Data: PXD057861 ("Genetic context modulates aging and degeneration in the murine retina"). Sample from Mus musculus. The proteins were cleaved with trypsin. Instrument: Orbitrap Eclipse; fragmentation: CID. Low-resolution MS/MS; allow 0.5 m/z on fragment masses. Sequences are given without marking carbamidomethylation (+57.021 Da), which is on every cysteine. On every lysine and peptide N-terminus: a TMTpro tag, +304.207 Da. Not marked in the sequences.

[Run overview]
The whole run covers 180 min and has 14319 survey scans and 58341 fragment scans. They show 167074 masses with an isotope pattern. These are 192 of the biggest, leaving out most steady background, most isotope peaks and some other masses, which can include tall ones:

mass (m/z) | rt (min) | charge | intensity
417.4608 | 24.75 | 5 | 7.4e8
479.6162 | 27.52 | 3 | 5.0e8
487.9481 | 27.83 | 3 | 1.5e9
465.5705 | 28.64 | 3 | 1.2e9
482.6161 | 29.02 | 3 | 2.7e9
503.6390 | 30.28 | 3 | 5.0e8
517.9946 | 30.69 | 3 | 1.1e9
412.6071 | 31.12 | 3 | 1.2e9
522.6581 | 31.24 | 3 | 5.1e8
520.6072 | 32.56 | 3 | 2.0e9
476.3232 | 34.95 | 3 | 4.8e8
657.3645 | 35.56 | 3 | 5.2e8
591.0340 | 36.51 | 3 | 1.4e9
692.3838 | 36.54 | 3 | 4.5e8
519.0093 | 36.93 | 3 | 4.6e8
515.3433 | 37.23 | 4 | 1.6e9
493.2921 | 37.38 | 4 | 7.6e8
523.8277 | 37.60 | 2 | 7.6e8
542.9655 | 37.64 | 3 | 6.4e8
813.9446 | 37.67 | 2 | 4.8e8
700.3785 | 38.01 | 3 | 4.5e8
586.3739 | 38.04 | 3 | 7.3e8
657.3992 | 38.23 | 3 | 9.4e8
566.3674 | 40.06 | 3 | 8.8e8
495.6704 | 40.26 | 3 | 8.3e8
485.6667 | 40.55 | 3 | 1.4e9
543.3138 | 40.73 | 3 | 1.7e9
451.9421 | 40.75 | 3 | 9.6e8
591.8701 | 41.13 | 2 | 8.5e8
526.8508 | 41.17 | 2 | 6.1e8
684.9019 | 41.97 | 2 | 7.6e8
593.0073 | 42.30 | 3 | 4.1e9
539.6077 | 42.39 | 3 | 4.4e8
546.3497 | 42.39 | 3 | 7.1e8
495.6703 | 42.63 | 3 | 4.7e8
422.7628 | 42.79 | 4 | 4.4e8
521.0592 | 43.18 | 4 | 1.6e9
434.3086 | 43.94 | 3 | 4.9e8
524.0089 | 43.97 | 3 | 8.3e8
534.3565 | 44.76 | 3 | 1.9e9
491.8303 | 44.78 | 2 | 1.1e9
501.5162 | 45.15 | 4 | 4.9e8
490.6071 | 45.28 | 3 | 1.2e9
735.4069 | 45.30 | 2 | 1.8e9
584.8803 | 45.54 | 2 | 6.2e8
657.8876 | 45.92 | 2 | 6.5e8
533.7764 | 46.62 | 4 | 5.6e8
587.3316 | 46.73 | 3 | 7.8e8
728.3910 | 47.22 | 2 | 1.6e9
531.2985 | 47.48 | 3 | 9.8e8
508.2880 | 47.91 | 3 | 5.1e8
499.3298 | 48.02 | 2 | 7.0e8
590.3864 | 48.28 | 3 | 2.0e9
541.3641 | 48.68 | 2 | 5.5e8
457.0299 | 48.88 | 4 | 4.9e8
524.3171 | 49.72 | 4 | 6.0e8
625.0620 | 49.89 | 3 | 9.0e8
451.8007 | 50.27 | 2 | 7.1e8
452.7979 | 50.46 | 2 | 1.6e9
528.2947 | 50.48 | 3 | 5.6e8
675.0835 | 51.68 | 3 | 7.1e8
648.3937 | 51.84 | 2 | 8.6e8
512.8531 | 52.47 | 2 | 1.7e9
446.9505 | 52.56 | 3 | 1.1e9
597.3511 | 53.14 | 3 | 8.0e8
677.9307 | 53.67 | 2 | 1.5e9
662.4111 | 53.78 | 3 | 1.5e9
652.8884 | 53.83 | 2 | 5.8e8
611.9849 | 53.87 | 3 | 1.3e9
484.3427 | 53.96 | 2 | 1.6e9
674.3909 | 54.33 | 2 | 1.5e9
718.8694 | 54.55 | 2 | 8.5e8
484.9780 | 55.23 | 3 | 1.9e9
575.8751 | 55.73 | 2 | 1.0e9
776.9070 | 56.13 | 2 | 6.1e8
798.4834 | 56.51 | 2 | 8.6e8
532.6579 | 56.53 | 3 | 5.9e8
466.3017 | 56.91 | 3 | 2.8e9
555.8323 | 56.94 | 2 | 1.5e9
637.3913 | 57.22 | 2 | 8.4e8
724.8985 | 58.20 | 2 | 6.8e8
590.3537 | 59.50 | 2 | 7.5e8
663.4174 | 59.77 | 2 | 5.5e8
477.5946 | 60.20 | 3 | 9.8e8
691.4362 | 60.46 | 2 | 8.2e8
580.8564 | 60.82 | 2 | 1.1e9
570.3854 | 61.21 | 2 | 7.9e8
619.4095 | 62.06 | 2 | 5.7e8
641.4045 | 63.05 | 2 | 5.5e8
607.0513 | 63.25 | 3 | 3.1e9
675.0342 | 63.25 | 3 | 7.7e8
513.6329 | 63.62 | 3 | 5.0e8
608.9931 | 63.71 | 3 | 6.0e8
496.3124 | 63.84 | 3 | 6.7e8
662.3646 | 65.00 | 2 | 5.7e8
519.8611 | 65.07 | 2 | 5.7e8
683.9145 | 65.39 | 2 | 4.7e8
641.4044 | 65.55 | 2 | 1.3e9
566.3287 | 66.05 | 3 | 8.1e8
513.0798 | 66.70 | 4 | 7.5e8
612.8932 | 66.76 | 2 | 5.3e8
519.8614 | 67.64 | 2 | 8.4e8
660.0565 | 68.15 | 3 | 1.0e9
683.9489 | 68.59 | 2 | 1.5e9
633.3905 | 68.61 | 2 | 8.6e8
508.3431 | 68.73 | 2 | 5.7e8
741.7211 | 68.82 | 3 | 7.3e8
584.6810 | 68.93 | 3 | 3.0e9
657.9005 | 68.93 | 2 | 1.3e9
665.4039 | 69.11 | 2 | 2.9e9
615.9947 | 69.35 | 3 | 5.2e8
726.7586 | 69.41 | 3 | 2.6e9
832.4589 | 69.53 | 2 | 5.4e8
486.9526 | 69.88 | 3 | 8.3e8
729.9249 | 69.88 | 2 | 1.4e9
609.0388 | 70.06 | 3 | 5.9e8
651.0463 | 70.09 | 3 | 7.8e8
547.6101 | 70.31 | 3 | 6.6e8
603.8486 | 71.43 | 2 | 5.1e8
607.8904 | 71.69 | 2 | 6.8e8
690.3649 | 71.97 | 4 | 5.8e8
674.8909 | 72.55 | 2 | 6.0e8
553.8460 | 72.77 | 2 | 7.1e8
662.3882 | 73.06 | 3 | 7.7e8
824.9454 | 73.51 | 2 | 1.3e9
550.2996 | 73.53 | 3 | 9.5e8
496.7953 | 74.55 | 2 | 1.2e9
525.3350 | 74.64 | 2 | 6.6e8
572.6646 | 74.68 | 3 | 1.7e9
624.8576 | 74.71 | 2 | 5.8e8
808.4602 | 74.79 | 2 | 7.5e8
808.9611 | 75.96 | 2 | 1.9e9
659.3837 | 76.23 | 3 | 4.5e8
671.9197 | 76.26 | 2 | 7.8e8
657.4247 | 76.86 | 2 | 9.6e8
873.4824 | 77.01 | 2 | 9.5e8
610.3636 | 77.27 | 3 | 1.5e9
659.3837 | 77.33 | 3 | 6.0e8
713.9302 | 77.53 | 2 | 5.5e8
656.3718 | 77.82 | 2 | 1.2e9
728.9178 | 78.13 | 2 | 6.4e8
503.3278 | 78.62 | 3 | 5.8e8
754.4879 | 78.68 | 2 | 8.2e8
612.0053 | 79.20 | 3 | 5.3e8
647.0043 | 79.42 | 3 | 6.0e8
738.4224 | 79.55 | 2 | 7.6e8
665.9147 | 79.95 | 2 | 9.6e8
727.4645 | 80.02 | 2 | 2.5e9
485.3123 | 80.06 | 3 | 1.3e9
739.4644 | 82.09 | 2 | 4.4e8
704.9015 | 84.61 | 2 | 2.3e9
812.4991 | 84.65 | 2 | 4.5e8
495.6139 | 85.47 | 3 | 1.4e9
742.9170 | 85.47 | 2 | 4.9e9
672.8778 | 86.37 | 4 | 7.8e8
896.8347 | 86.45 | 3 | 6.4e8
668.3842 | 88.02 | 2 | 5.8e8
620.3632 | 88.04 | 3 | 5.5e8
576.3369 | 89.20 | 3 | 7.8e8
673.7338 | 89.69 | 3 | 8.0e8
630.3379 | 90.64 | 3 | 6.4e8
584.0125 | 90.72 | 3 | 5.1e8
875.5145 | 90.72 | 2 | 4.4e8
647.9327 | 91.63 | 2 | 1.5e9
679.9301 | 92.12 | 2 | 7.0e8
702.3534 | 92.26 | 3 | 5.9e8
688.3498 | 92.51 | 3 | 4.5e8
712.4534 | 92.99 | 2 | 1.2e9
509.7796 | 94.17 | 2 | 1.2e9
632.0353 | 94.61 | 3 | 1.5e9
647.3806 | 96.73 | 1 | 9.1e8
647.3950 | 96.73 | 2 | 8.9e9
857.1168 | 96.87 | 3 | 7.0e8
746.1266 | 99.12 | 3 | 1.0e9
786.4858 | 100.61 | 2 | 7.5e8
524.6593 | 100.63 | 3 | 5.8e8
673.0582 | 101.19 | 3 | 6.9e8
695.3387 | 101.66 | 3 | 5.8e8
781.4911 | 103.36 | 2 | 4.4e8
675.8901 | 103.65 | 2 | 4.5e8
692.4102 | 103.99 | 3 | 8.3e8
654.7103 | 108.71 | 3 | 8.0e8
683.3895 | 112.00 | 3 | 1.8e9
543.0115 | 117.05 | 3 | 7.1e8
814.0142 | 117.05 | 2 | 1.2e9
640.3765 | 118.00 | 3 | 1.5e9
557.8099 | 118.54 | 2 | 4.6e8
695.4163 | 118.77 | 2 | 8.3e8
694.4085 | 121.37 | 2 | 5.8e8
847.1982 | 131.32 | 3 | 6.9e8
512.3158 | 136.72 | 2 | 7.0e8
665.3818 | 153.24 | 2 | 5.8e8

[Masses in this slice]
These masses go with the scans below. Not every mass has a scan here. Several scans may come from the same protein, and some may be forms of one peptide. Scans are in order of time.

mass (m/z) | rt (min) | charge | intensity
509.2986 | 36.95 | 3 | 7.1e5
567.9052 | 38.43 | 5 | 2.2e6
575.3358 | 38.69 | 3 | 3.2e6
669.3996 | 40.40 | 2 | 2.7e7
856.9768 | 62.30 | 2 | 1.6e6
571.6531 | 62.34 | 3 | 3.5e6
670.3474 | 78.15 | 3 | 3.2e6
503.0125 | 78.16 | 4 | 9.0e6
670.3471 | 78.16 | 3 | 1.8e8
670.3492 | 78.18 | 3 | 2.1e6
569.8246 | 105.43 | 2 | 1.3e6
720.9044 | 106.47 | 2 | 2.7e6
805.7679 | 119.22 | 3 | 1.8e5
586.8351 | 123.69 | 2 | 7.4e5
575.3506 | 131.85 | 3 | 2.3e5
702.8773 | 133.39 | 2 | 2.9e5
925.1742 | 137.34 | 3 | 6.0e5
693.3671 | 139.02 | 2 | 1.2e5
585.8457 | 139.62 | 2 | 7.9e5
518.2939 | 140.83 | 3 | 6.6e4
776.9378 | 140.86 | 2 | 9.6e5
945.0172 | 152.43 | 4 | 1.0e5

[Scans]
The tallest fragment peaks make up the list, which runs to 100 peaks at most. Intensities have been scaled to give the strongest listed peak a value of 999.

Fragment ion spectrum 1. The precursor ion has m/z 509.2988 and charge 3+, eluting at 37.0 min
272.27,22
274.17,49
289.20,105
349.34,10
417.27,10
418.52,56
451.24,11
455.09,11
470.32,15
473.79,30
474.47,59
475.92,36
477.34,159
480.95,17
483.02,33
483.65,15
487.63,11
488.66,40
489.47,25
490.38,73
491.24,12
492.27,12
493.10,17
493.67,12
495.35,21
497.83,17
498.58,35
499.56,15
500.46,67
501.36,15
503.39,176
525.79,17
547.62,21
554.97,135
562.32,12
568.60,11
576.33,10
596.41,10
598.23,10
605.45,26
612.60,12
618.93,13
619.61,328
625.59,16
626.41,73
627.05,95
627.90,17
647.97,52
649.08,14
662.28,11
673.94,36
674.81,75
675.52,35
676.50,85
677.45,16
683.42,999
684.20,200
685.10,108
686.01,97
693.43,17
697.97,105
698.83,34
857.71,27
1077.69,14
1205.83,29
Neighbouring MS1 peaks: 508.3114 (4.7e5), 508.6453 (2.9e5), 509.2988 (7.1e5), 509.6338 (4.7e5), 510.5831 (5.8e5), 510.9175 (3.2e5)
Proposed peptide: LEKEENR
Certainty: almost certain
Protein: cAMP-dependent protein kinase type I-beta regulatory subunit (Prkar1b, P12849)
Peaks accounted for: 289.20 is y2 | 619.61 is b5²⁺ | 676.50 is b6²⁺ | 272.27 is y2-NH3 | 554.97 is y6²⁺ or b4²⁺ | 503.39 is prec-H2O³⁺

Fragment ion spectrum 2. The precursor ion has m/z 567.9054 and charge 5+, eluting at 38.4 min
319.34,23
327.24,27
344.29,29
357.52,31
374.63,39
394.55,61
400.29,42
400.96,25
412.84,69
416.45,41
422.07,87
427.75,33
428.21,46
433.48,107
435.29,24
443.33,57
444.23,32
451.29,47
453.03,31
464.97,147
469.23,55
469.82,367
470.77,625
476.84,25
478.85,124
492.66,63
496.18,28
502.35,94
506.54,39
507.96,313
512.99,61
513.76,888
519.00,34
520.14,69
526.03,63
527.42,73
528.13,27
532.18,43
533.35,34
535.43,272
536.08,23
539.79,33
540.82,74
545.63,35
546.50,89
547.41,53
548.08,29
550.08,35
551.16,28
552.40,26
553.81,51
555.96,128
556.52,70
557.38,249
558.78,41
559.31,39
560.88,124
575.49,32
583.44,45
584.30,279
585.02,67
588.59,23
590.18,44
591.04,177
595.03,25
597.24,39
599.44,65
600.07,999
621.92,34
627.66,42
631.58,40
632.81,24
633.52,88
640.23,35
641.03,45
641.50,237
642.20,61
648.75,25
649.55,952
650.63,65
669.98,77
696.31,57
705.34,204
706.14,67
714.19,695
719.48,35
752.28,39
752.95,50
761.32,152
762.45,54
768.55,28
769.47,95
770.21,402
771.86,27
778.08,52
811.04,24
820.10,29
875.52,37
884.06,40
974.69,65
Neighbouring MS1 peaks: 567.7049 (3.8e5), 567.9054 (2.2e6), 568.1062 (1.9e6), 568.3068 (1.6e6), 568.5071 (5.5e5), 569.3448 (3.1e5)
Proposed peptide: SNKN(deam)GGNQEVEIAHCHK
Certainty: highly likely
Alternatives: SN(deam)KNGGNQEVEIAHCHK - less likely
Positional isomers that this scan does not fully resolve.
Protein: cAMP-dependent protein kinase type II-alpha regulatory subunit (Prkar2a, P12367)
Peaks accounted for, assuming the first: 451.29 is y1 | 478.85 is y5²⁺ | 535.43 is y6²⁺ | 600.07 is y7²⁺ | 649.55 is y8²⁺ | 714.19 is y9²⁺ | 557.38 is y11³⁺ | 633.52 is y14³⁺ | 469.82 is b3²⁺ | 555.96 is b5²⁺ | 584.30 is b6²⁺ | 641.50 is b7²⁺ | 770.21 is b9²⁺ | 433.48 is y8³⁺ or y1-H2O

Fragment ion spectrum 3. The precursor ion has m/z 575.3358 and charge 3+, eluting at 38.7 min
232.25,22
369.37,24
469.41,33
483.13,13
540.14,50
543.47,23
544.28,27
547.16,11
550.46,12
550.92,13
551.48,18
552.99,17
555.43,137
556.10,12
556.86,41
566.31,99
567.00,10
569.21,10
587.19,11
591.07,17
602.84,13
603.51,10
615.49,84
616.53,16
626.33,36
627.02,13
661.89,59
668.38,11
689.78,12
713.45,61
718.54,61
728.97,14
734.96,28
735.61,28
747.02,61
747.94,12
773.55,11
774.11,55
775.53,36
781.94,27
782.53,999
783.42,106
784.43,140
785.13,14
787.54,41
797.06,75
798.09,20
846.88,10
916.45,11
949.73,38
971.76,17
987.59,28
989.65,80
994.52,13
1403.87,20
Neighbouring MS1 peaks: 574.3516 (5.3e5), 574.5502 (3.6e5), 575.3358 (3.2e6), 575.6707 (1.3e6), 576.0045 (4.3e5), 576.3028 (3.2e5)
Proposed peptide: KAEGDAAALNR
Certainty: almost certain
Protein: Tropomyosin alpha-4 chain (Tpm4, Q6IRU2)
Peaks accounted for: 544.28 is y5 | 615.49 is y6 | 787.54 is y8 | 987.59 is y10 | 369.37 is b1²⁺ | 469.41 is b3²⁺ | 555.43 is b5²⁺ | 626.33 is b7²⁺ | 661.89 is b8²⁺ | 718.54 is b9²⁺ | 775.53 is b10²⁺ | 713.45 is y7-NH3 | 616.53 is y6 M+1

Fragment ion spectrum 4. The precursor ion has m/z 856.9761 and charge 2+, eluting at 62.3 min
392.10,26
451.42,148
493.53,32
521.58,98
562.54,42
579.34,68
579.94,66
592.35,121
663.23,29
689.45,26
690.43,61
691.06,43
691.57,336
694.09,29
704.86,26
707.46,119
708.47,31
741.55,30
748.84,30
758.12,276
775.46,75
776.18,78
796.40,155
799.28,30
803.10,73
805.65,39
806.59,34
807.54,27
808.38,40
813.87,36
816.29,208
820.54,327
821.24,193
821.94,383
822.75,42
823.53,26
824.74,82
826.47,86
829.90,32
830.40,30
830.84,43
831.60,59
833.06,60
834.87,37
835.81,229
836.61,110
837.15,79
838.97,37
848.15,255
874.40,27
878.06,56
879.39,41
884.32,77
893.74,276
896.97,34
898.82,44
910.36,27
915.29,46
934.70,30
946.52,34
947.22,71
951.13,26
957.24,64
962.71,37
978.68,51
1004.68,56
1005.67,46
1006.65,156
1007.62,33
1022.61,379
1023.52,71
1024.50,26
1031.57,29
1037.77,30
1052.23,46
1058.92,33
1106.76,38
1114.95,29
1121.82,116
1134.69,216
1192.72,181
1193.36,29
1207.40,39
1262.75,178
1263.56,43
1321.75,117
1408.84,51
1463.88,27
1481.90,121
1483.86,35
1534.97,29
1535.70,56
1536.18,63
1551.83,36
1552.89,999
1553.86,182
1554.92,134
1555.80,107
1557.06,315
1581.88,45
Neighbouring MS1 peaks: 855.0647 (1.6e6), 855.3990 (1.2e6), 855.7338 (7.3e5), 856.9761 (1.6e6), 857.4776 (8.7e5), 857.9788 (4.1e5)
Proposed peptide: SEAVEWQQK
Certainty: almost certain
Protein: Moesin (Msn, P26041)
Peaks accounted for: 451.42 is y1 | 707.46 is y3 | 893.74 is y4 | 1022.61 is y5 | 1121.82 is y6 | 1192.72 is y7 | 1321.75 is y8 | 521.58 is b2 | 592.35 is b3 | 691.57 is b4 | 820.54 is b5 | 1006.65 is b6 | 1134.69 is b7 | 1262.75 is b8 | 562.54 is y2-NH3 | 1004.68 is y5-H2O | 848.15 is prec-H2O²⁺ | 708.47 is y3 M+1 | 1007.62 is b6 M+1 | 1023.52 is y5 M+1 | 1263.56 is b8 M+1

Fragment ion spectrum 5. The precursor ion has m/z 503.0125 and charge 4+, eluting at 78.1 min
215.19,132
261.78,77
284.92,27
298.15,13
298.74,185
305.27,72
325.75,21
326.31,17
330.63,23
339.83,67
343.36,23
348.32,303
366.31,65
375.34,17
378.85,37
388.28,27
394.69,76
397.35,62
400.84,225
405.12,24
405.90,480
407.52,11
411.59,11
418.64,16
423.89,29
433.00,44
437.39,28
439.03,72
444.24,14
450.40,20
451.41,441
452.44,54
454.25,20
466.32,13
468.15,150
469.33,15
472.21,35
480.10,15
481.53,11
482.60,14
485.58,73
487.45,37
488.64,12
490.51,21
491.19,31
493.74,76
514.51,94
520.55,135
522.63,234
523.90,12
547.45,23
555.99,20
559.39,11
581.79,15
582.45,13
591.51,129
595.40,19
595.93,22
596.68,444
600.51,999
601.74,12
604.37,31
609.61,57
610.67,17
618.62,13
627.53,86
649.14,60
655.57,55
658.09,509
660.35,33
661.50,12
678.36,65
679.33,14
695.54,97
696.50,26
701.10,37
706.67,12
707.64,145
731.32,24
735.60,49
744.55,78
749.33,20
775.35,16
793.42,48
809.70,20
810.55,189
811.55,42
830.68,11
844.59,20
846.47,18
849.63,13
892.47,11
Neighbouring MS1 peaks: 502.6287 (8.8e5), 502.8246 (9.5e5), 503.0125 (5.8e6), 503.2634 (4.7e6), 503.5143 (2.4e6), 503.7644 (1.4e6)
Proposed peptide: YQVDPDACFSAK
Certainty: almost certain
Protein: Non-selective voltage-gated ion channel VDAC1 (Vdac1, Q60932)
Peaks accounted for: 451.41 is y1 | 522.63 is y2 | 609.61 is y3 | 600.51 is y8²⁺ | 658.09 is y9²⁺ | 707.64 is y10²⁺ | 468.15 is b1 | 596.68 is b2 | 298.74 is b2²⁺ | 695.54 is b3 | 348.32 is b3²⁺ | 810.55 is b4 | 405.90 is b4²⁺ | 627.53 is b8²⁺ | 591.51 is y3-H2O or y8-H2O²⁺ | 452.44 is y1 M+1 | 469.33 is b1 M+1 | 610.67 is y3 M+1 | 696.50 is b3 M+1 | 811.55 is b4 M+1

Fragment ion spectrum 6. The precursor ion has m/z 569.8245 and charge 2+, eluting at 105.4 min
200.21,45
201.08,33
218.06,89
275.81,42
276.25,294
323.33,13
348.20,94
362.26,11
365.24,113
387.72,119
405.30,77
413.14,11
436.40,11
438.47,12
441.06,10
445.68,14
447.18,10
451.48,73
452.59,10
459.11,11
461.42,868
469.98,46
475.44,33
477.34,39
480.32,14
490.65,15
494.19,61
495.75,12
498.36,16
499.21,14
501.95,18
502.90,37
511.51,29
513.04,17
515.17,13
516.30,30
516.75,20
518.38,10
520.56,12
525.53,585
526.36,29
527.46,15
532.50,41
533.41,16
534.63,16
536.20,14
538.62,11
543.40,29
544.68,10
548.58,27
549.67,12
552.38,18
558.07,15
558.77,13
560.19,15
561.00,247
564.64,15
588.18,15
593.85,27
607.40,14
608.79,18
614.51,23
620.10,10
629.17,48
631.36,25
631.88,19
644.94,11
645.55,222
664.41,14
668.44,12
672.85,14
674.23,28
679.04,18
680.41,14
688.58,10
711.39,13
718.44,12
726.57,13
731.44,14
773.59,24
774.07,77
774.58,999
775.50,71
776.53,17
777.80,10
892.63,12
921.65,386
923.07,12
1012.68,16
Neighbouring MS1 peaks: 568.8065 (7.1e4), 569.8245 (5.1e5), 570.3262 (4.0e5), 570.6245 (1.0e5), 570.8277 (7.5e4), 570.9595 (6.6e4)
Proposed peptide: GLGLEFQA
Certainty: almost certain
Protein: Non-selective voltage-gated ion channel VDAC1 (Vdac1, Q60932)
Peaks accounted for: 218.06 is y2 | 365.24 is y3 | 494.19 is y4 | 475.44 is b2 | 532.50 is b3 | 645.55 is b4 | 774.58 is b5 | 921.65 is b6 | 200.21 is y2-H2O | 348.20 is y3-NH3 | 477.34 is y4-NH3 | 561.00 is prec-H2O²⁺ | 533.41 is b3 M+1 | 775.50 is b5 M+1

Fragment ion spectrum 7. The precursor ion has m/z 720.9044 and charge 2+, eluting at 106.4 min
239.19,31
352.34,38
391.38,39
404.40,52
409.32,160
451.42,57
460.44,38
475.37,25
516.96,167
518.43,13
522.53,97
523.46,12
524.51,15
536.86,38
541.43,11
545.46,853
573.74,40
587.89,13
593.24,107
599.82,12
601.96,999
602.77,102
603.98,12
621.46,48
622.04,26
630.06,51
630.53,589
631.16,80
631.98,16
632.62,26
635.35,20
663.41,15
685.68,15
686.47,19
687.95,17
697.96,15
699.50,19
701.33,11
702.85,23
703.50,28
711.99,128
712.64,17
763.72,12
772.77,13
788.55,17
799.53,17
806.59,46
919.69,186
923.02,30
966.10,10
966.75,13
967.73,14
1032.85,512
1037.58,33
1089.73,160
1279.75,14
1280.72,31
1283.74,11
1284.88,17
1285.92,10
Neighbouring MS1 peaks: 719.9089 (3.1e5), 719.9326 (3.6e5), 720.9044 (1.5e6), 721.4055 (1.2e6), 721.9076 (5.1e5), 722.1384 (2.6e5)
Proposed peptide: VNNSSLIGLGY
Certainty: almost certain
Protein: Non-selective voltage-gated ion channel VDAC1 (Vdac1, Q60932)
Peaks accounted for: 239.19 is y2 | 352.34 is y3 | 409.32 is y4 | 522.53 is y5 | 1037.58 is y10 | 404.40 is b1 | 632.62 is b3 | 806.59 is b5 | 919.69 is b6 | 1032.85 is b7 | 1089.73 is b8 | 391.38 is y4-H2O | 711.99 is prec-H2O²⁺ | 523.46 is y5 M+1

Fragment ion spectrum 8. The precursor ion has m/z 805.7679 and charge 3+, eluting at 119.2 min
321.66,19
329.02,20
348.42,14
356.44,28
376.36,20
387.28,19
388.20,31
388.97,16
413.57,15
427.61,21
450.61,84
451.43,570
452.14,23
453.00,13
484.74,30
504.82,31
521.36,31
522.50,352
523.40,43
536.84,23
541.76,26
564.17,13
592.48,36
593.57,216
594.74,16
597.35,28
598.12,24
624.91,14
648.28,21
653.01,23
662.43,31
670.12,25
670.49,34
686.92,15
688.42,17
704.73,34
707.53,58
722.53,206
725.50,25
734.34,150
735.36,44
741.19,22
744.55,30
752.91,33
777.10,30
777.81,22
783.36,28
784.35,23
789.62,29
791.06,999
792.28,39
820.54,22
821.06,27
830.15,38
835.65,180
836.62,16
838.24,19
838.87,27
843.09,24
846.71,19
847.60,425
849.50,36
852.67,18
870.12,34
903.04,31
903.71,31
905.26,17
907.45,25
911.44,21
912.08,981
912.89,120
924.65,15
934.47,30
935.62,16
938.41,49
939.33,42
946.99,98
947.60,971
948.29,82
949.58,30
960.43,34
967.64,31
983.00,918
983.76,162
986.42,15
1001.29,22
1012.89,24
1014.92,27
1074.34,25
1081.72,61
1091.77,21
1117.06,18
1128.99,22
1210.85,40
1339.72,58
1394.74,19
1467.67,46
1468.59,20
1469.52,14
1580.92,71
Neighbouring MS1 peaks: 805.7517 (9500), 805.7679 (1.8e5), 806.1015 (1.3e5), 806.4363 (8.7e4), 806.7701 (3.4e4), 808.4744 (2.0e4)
Proposed peptide: ADESLNFEEQILEAAK
Certainty: almost certain
Protein: Talin-1 (Tln1, P26039)
Peaks accounted for: 451.43 is y1 | 522.50 is y2 | 593.57 is y3 | 722.53 is y4 | 835.65 is y5 | 376.36 is b1 | 707.53 is b4 | 820.54 is b5 | 1081.72 is b7 | 1210.85 is b8 | 1339.72 is b9 | 670.49 is b9²⁺ | 734.34 is b10²⁺ | 1580.92 is b11 | 791.06 is b11²⁺ | 847.60 is b12²⁺ | 912.08 is b13²⁺ | 947.60 is b14²⁺ | 983.00 is b15²⁺ | 725.50 is b10-H2O²⁺ | 592.48 is a3 | 523.40 is y2 M+1 | 594.74 is y3 M+1 | 836.62 is y5 M+1

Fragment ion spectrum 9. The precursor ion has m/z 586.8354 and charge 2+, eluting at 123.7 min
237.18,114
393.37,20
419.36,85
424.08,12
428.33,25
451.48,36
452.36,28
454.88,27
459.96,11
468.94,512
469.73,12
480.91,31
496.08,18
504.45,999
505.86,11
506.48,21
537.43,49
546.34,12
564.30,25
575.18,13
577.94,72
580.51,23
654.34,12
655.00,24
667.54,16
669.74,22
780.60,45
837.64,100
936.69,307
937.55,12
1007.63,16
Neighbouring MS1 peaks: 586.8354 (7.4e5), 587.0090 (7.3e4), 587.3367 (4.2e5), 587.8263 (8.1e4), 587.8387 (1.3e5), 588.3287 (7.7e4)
Proposed peptide: FQSLGVAF
Certainty: almost certain
Protein: Ras-related protein Rab-7a (Rab7a, P51150)
Peaks accounted for: 237.18 is y2 | 506.48 is y5 | 580.51 is b2 | 667.54 is b3 | 780.60 is b4 | 837.64 is b5 | 936.69 is b6 | 577.94 is prec-H2O²⁺ | 937.55 is b6 M+1

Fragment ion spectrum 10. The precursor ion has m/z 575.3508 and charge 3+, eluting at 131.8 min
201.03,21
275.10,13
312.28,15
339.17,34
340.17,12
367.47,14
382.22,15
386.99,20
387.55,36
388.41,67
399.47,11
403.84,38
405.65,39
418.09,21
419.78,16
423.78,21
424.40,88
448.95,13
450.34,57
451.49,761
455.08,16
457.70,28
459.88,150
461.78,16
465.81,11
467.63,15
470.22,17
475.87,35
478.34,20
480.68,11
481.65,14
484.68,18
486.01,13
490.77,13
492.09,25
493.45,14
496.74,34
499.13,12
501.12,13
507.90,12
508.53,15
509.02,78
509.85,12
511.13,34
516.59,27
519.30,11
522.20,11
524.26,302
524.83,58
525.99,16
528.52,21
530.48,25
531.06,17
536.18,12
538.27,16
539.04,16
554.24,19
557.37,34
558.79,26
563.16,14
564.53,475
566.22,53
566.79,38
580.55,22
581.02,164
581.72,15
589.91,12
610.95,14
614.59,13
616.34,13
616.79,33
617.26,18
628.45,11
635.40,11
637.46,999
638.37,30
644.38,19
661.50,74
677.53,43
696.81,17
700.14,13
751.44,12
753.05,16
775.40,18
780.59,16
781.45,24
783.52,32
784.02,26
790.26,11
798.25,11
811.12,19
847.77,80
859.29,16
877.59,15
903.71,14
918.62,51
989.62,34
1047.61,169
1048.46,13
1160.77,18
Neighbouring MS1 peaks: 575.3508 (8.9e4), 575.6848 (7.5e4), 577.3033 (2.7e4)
Proposed peptide: GWLWAEILK
Certainty: almost certain
Protein: THO complex subunit 6 homolog (Thoc6, Q5U4D9)
Peaks accounted for: 451.49 is y1 | 564.53 is y2 | 677.53 is y3 | 403.84 is y4²⁺ | 661.50 is b3 | 424.40 is b4²⁺ | 918.62 is b5 | 459.88 is b5²⁺ | 1047.61 is b6 | 524.26 is b6²⁺ | 581.02 is b7²⁺ | 637.46 is b8²⁺ | 530.48 is b2-H2O | 1048.46 is b6 M+1

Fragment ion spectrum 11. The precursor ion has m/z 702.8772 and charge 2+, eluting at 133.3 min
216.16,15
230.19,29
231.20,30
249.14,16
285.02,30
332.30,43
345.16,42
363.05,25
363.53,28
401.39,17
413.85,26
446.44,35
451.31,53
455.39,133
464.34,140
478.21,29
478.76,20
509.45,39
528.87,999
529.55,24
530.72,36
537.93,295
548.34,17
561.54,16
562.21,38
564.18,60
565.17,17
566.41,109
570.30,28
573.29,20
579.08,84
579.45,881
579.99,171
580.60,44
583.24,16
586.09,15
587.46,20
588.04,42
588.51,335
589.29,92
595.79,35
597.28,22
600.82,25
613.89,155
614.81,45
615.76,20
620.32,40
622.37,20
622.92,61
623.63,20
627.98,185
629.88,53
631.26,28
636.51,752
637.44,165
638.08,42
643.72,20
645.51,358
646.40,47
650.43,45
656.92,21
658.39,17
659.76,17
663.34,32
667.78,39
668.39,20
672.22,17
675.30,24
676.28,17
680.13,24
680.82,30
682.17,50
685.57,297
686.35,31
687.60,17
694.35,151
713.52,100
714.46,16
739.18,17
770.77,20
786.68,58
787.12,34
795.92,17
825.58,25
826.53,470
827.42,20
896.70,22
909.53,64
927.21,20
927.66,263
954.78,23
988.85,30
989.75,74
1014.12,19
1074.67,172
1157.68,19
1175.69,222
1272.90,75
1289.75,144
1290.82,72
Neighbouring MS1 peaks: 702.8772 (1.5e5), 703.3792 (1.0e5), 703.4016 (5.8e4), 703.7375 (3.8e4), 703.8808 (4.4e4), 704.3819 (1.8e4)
Proposed peptide: GFGFITFTNP
Certainty: almost certain
Protein: RNA-binding protein 3 (Rbm3, O89086)
Peaks accounted for: 230.19 is y2 | 478.21 is y4 | 579.45 is y5 | 509.45 is b2 | 566.41 is b3 | 713.52 is b4 | 826.53 is b5 | 927.66 is b6 | 1074.67 is b7 | 1175.69 is b8 | 1289.75 is b9 | 909.53 is b6-H2O | 685.57 is a4 | 714.46 is b4 M+1 | 827.42 is b5 M+1 | 1290.82 is b9 M+1

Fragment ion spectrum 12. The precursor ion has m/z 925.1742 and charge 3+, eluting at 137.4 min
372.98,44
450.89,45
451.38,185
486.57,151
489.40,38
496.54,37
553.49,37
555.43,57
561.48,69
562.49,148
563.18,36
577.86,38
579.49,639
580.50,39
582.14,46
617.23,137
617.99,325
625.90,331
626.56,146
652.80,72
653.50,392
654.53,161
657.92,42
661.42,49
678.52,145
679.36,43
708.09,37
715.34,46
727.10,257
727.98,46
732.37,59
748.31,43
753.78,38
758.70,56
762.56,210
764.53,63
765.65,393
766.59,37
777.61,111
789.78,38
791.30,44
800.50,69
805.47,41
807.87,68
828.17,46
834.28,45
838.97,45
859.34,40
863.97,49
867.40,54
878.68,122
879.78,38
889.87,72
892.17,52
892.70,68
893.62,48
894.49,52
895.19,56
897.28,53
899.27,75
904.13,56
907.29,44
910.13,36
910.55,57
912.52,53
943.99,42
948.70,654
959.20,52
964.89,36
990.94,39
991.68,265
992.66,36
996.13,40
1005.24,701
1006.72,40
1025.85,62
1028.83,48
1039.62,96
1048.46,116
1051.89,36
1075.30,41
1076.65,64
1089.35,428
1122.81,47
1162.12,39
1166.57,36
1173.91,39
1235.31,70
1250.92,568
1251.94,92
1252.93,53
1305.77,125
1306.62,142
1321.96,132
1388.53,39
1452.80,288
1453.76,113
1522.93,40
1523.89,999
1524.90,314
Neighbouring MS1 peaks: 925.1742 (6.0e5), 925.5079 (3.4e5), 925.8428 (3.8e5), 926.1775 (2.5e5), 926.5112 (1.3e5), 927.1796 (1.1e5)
Proposed peptide: MDLIDVNEAFAPQFLSVQK
Certainty: almost certain
Protein: 3-ketoacyl-CoA thiolase, mitochondrial (Acaa2, Q8BWT1)
Peaks accounted for: 451.38 is y1 | 579.49 is y2 | 678.52 is y3 | 765.65 is y4 | 878.68 is y5 | 1025.85 is y6 | 1250.92 is y8 | 625.90 is y8²⁺ | 1321.96 is y9 | 892.17 is y13²⁺ | 777.61 is b4 | 991.68 is b6 | 617.99 is b8²⁺ | 1305.77 is b9 | 653.50 is b9²⁺ | 1452.80 is b10 | 727.10 is b10²⁺ | 1523.89 is b11 | 762.56 is b11²⁺ | 948.70 is b14²⁺ | 1005.24 is b15²⁺ | 1048.46 is b16²⁺ | 561.48 is y2-H2O | 562.49 is y2-NH3 | 1039.62 is b16-H2O²⁺ | 1089.35 is b17-H2O²⁺ | 580.50 is y2 M+1 | 679.36 is y3 M+1 | 766.59 is y4 M+1 | 879.78 is y5 M+1 | 992.66 is b6 M+1 | 1251.94 is y8 M+1 | 1453.76 is b10 M+1 | 1524.90 is b11 M+1

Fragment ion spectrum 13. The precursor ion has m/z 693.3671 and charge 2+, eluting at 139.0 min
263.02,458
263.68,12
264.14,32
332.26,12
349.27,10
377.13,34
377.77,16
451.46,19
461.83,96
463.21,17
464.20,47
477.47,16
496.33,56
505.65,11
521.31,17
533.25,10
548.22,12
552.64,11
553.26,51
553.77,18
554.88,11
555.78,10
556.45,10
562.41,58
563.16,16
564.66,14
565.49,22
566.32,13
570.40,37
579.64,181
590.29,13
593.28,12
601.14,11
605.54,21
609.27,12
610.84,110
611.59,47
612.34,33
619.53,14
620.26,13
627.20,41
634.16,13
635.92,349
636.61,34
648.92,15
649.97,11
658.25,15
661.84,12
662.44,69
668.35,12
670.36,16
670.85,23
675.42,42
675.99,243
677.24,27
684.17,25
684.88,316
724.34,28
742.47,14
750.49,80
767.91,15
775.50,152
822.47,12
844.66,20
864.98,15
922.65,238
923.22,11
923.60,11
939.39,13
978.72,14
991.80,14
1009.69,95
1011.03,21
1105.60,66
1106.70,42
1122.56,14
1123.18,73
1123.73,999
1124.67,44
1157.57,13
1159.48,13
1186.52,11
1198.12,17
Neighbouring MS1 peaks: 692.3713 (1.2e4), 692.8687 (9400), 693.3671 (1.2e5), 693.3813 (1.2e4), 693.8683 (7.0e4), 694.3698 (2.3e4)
Proposed peptide: DLELFSNPF
Certainty: almost certain
Protein: EPM2A-interacting protein 1 (Epm2aip1, Q8VEH5)
Peaks accounted for: 263.02 is y2 | 377.13 is y3 | 464.20 is y4 | 724.34 is y6 | 662.44 is b3 | 775.50 is b4 | 922.65 is b5 | 1009.69 is b6 | 1123.73 is b7 | 1105.60 is b7-H2O | 1124.67 is b7 M+1

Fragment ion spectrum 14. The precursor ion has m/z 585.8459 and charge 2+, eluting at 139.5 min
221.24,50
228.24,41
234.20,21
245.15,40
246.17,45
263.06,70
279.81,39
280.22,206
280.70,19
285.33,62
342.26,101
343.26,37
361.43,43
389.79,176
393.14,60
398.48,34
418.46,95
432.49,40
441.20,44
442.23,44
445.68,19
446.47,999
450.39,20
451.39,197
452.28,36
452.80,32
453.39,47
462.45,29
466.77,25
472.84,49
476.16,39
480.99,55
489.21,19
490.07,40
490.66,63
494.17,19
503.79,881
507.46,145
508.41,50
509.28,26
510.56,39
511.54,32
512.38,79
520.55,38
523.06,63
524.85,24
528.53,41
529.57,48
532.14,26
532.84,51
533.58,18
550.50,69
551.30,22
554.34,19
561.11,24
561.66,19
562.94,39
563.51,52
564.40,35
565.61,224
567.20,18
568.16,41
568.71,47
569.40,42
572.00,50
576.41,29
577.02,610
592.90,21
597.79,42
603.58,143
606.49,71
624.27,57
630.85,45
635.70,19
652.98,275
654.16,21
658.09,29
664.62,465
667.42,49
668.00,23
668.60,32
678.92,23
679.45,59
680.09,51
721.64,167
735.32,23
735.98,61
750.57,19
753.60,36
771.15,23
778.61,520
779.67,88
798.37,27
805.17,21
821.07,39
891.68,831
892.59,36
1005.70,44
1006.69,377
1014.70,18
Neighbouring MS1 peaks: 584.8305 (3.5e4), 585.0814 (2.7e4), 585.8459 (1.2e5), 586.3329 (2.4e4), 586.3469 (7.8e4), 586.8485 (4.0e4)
Proposed peptide: LFVGGLNF
Certainty: almost certain
Protein: RNA-binding protein 3 (Rbm3, O89086)
Peaks accounted for: 280.22 is y2 | 507.46 is y5 | 606.49 is y6 | 753.60 is y7 | 418.46 is b1 | 565.61 is b2 | 664.62 is b3 | 721.64 is b4 | 778.61 is b5 | 891.68 is b6 | 1005.70 is b7 | 577.02 is prec-H2O²⁺ | 508.41 is y5 M+1 | 779.67 is b5 M+1 | 892.59 is b6 M+1

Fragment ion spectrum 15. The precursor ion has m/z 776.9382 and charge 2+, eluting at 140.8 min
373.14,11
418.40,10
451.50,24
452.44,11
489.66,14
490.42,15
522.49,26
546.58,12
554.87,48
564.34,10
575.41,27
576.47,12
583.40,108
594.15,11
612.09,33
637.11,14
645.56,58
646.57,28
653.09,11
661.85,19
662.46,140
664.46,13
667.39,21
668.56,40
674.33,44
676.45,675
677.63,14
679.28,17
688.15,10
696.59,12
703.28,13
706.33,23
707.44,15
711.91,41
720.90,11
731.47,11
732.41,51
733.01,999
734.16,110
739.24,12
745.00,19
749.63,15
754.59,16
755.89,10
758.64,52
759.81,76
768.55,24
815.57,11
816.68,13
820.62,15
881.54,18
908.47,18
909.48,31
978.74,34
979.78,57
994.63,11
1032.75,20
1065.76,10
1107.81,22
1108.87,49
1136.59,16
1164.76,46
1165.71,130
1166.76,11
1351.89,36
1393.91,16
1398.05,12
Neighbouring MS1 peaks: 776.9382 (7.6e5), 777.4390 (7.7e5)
Proposed peptide: GALVLGYEGWLA
Certainty: highly likely
Protein: Non-selective voltage-gated ion channel VDAC1 (Vdac1, Q60932)
Peaks accounted for: 575.41 is y5 | 645.56 is b4 | 758.64 is b5 | 978.74 is b7 | 1107.81 is b8 | 1164.76 is b9 | 576.47 is y5 M+1 | 646.57 is b4 M+1

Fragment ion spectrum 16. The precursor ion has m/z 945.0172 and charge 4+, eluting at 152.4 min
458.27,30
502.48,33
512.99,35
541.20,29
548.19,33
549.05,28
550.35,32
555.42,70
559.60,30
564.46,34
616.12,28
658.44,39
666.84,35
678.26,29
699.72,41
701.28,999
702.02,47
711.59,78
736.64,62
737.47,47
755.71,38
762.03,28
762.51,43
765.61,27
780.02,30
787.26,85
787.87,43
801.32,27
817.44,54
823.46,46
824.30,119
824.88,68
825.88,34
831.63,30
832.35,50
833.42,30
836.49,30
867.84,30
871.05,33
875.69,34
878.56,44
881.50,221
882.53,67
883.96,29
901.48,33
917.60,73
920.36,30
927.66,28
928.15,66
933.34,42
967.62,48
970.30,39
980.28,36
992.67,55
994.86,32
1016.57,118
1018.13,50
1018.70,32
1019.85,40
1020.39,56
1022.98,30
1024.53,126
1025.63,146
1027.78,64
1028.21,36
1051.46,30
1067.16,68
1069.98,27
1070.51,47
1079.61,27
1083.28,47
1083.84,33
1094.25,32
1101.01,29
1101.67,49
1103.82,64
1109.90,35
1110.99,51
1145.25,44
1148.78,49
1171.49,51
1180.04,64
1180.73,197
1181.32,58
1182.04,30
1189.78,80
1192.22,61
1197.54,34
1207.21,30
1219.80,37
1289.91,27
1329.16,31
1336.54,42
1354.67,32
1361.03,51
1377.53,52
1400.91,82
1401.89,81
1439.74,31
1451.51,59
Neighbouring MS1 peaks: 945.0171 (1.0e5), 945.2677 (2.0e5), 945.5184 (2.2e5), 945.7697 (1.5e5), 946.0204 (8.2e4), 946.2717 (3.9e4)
Proposed peptide: DGFSLISPPAPFLVDAVTSSAPPLPEDSTLK
Certainty: highly likely
Protein: Band 4.1-like protein 5 (Epb41l5, Q8BGS1)
Peaks accounted for: 564.46 is y2 | 1400.91 is y10 | 701.28 is y10²⁺ | 711.59 is b4 | 1024.53 is b7 | 1289.91 is b10 | 824.30 is b5 or b13²⁺ | 1401.89 is y10 M+1

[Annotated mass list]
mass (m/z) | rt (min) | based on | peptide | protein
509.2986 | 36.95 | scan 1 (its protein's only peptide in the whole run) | LEKEENR | Prkar1b (rests on one peptide)
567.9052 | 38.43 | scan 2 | SNKN(deam)GGNQEVEIAHCHK (site uncertain) | Prkar2a
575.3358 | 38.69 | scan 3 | KAEGDAAALNR | Tpm4
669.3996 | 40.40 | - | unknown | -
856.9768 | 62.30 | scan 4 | SEAVEWQQK | Msn
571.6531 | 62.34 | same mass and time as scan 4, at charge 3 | SEAVEWQQK | Msn
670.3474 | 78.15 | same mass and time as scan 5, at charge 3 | YQVDPDACFSAK | Vdac1
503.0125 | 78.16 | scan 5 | YQVDPDACFSAK | Vdac1
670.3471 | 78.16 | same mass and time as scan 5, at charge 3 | YQVDPDACFSAK | Vdac1
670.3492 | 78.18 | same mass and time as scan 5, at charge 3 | YQVDPDACFSAK | Vdac1
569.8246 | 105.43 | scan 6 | GLGLEFQA | Vdac1
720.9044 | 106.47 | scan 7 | VNNSSLIGLGY | Vdac1
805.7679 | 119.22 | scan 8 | ADESLNFEEQILEAAK | Tln1
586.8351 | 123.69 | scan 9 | FQSLGVAF | Rab7a
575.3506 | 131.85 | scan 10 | GWLWAEILK | Thoc6
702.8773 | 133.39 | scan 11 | GFGFITFTNP | Rbm3
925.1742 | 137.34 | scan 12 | MDLIDVNEAFAPQFLSVQK | Acaa2
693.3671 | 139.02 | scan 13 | DLELFSNPF | Epm2aip1
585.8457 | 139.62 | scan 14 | LFVGGLNF | Rbm3
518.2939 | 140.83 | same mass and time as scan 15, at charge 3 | GALVLGYEGWLA | Vdac1
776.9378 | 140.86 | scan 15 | GALVLGYEGWLA | Vdac1
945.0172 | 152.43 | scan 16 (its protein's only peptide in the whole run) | DGFSLISPPAPFLVDAVTSSAPPLPEDSTLK | Epb41l5 (rests on one peptide)

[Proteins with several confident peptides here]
- Scans 5, 6, 7 and 15: 4 peptides of Non-selective voltage-gated ion channel VDAC1 (Vdac1, Q60932). These scans cover residues 153-164, 238-260 and 289-296 of its 296 residues.
- Scans 11 and 14: 2 peptides of RNA-binding protein 3 (Rbm3, O89086). These scans cover residues 8-15 and 48-57 of its 153 residues.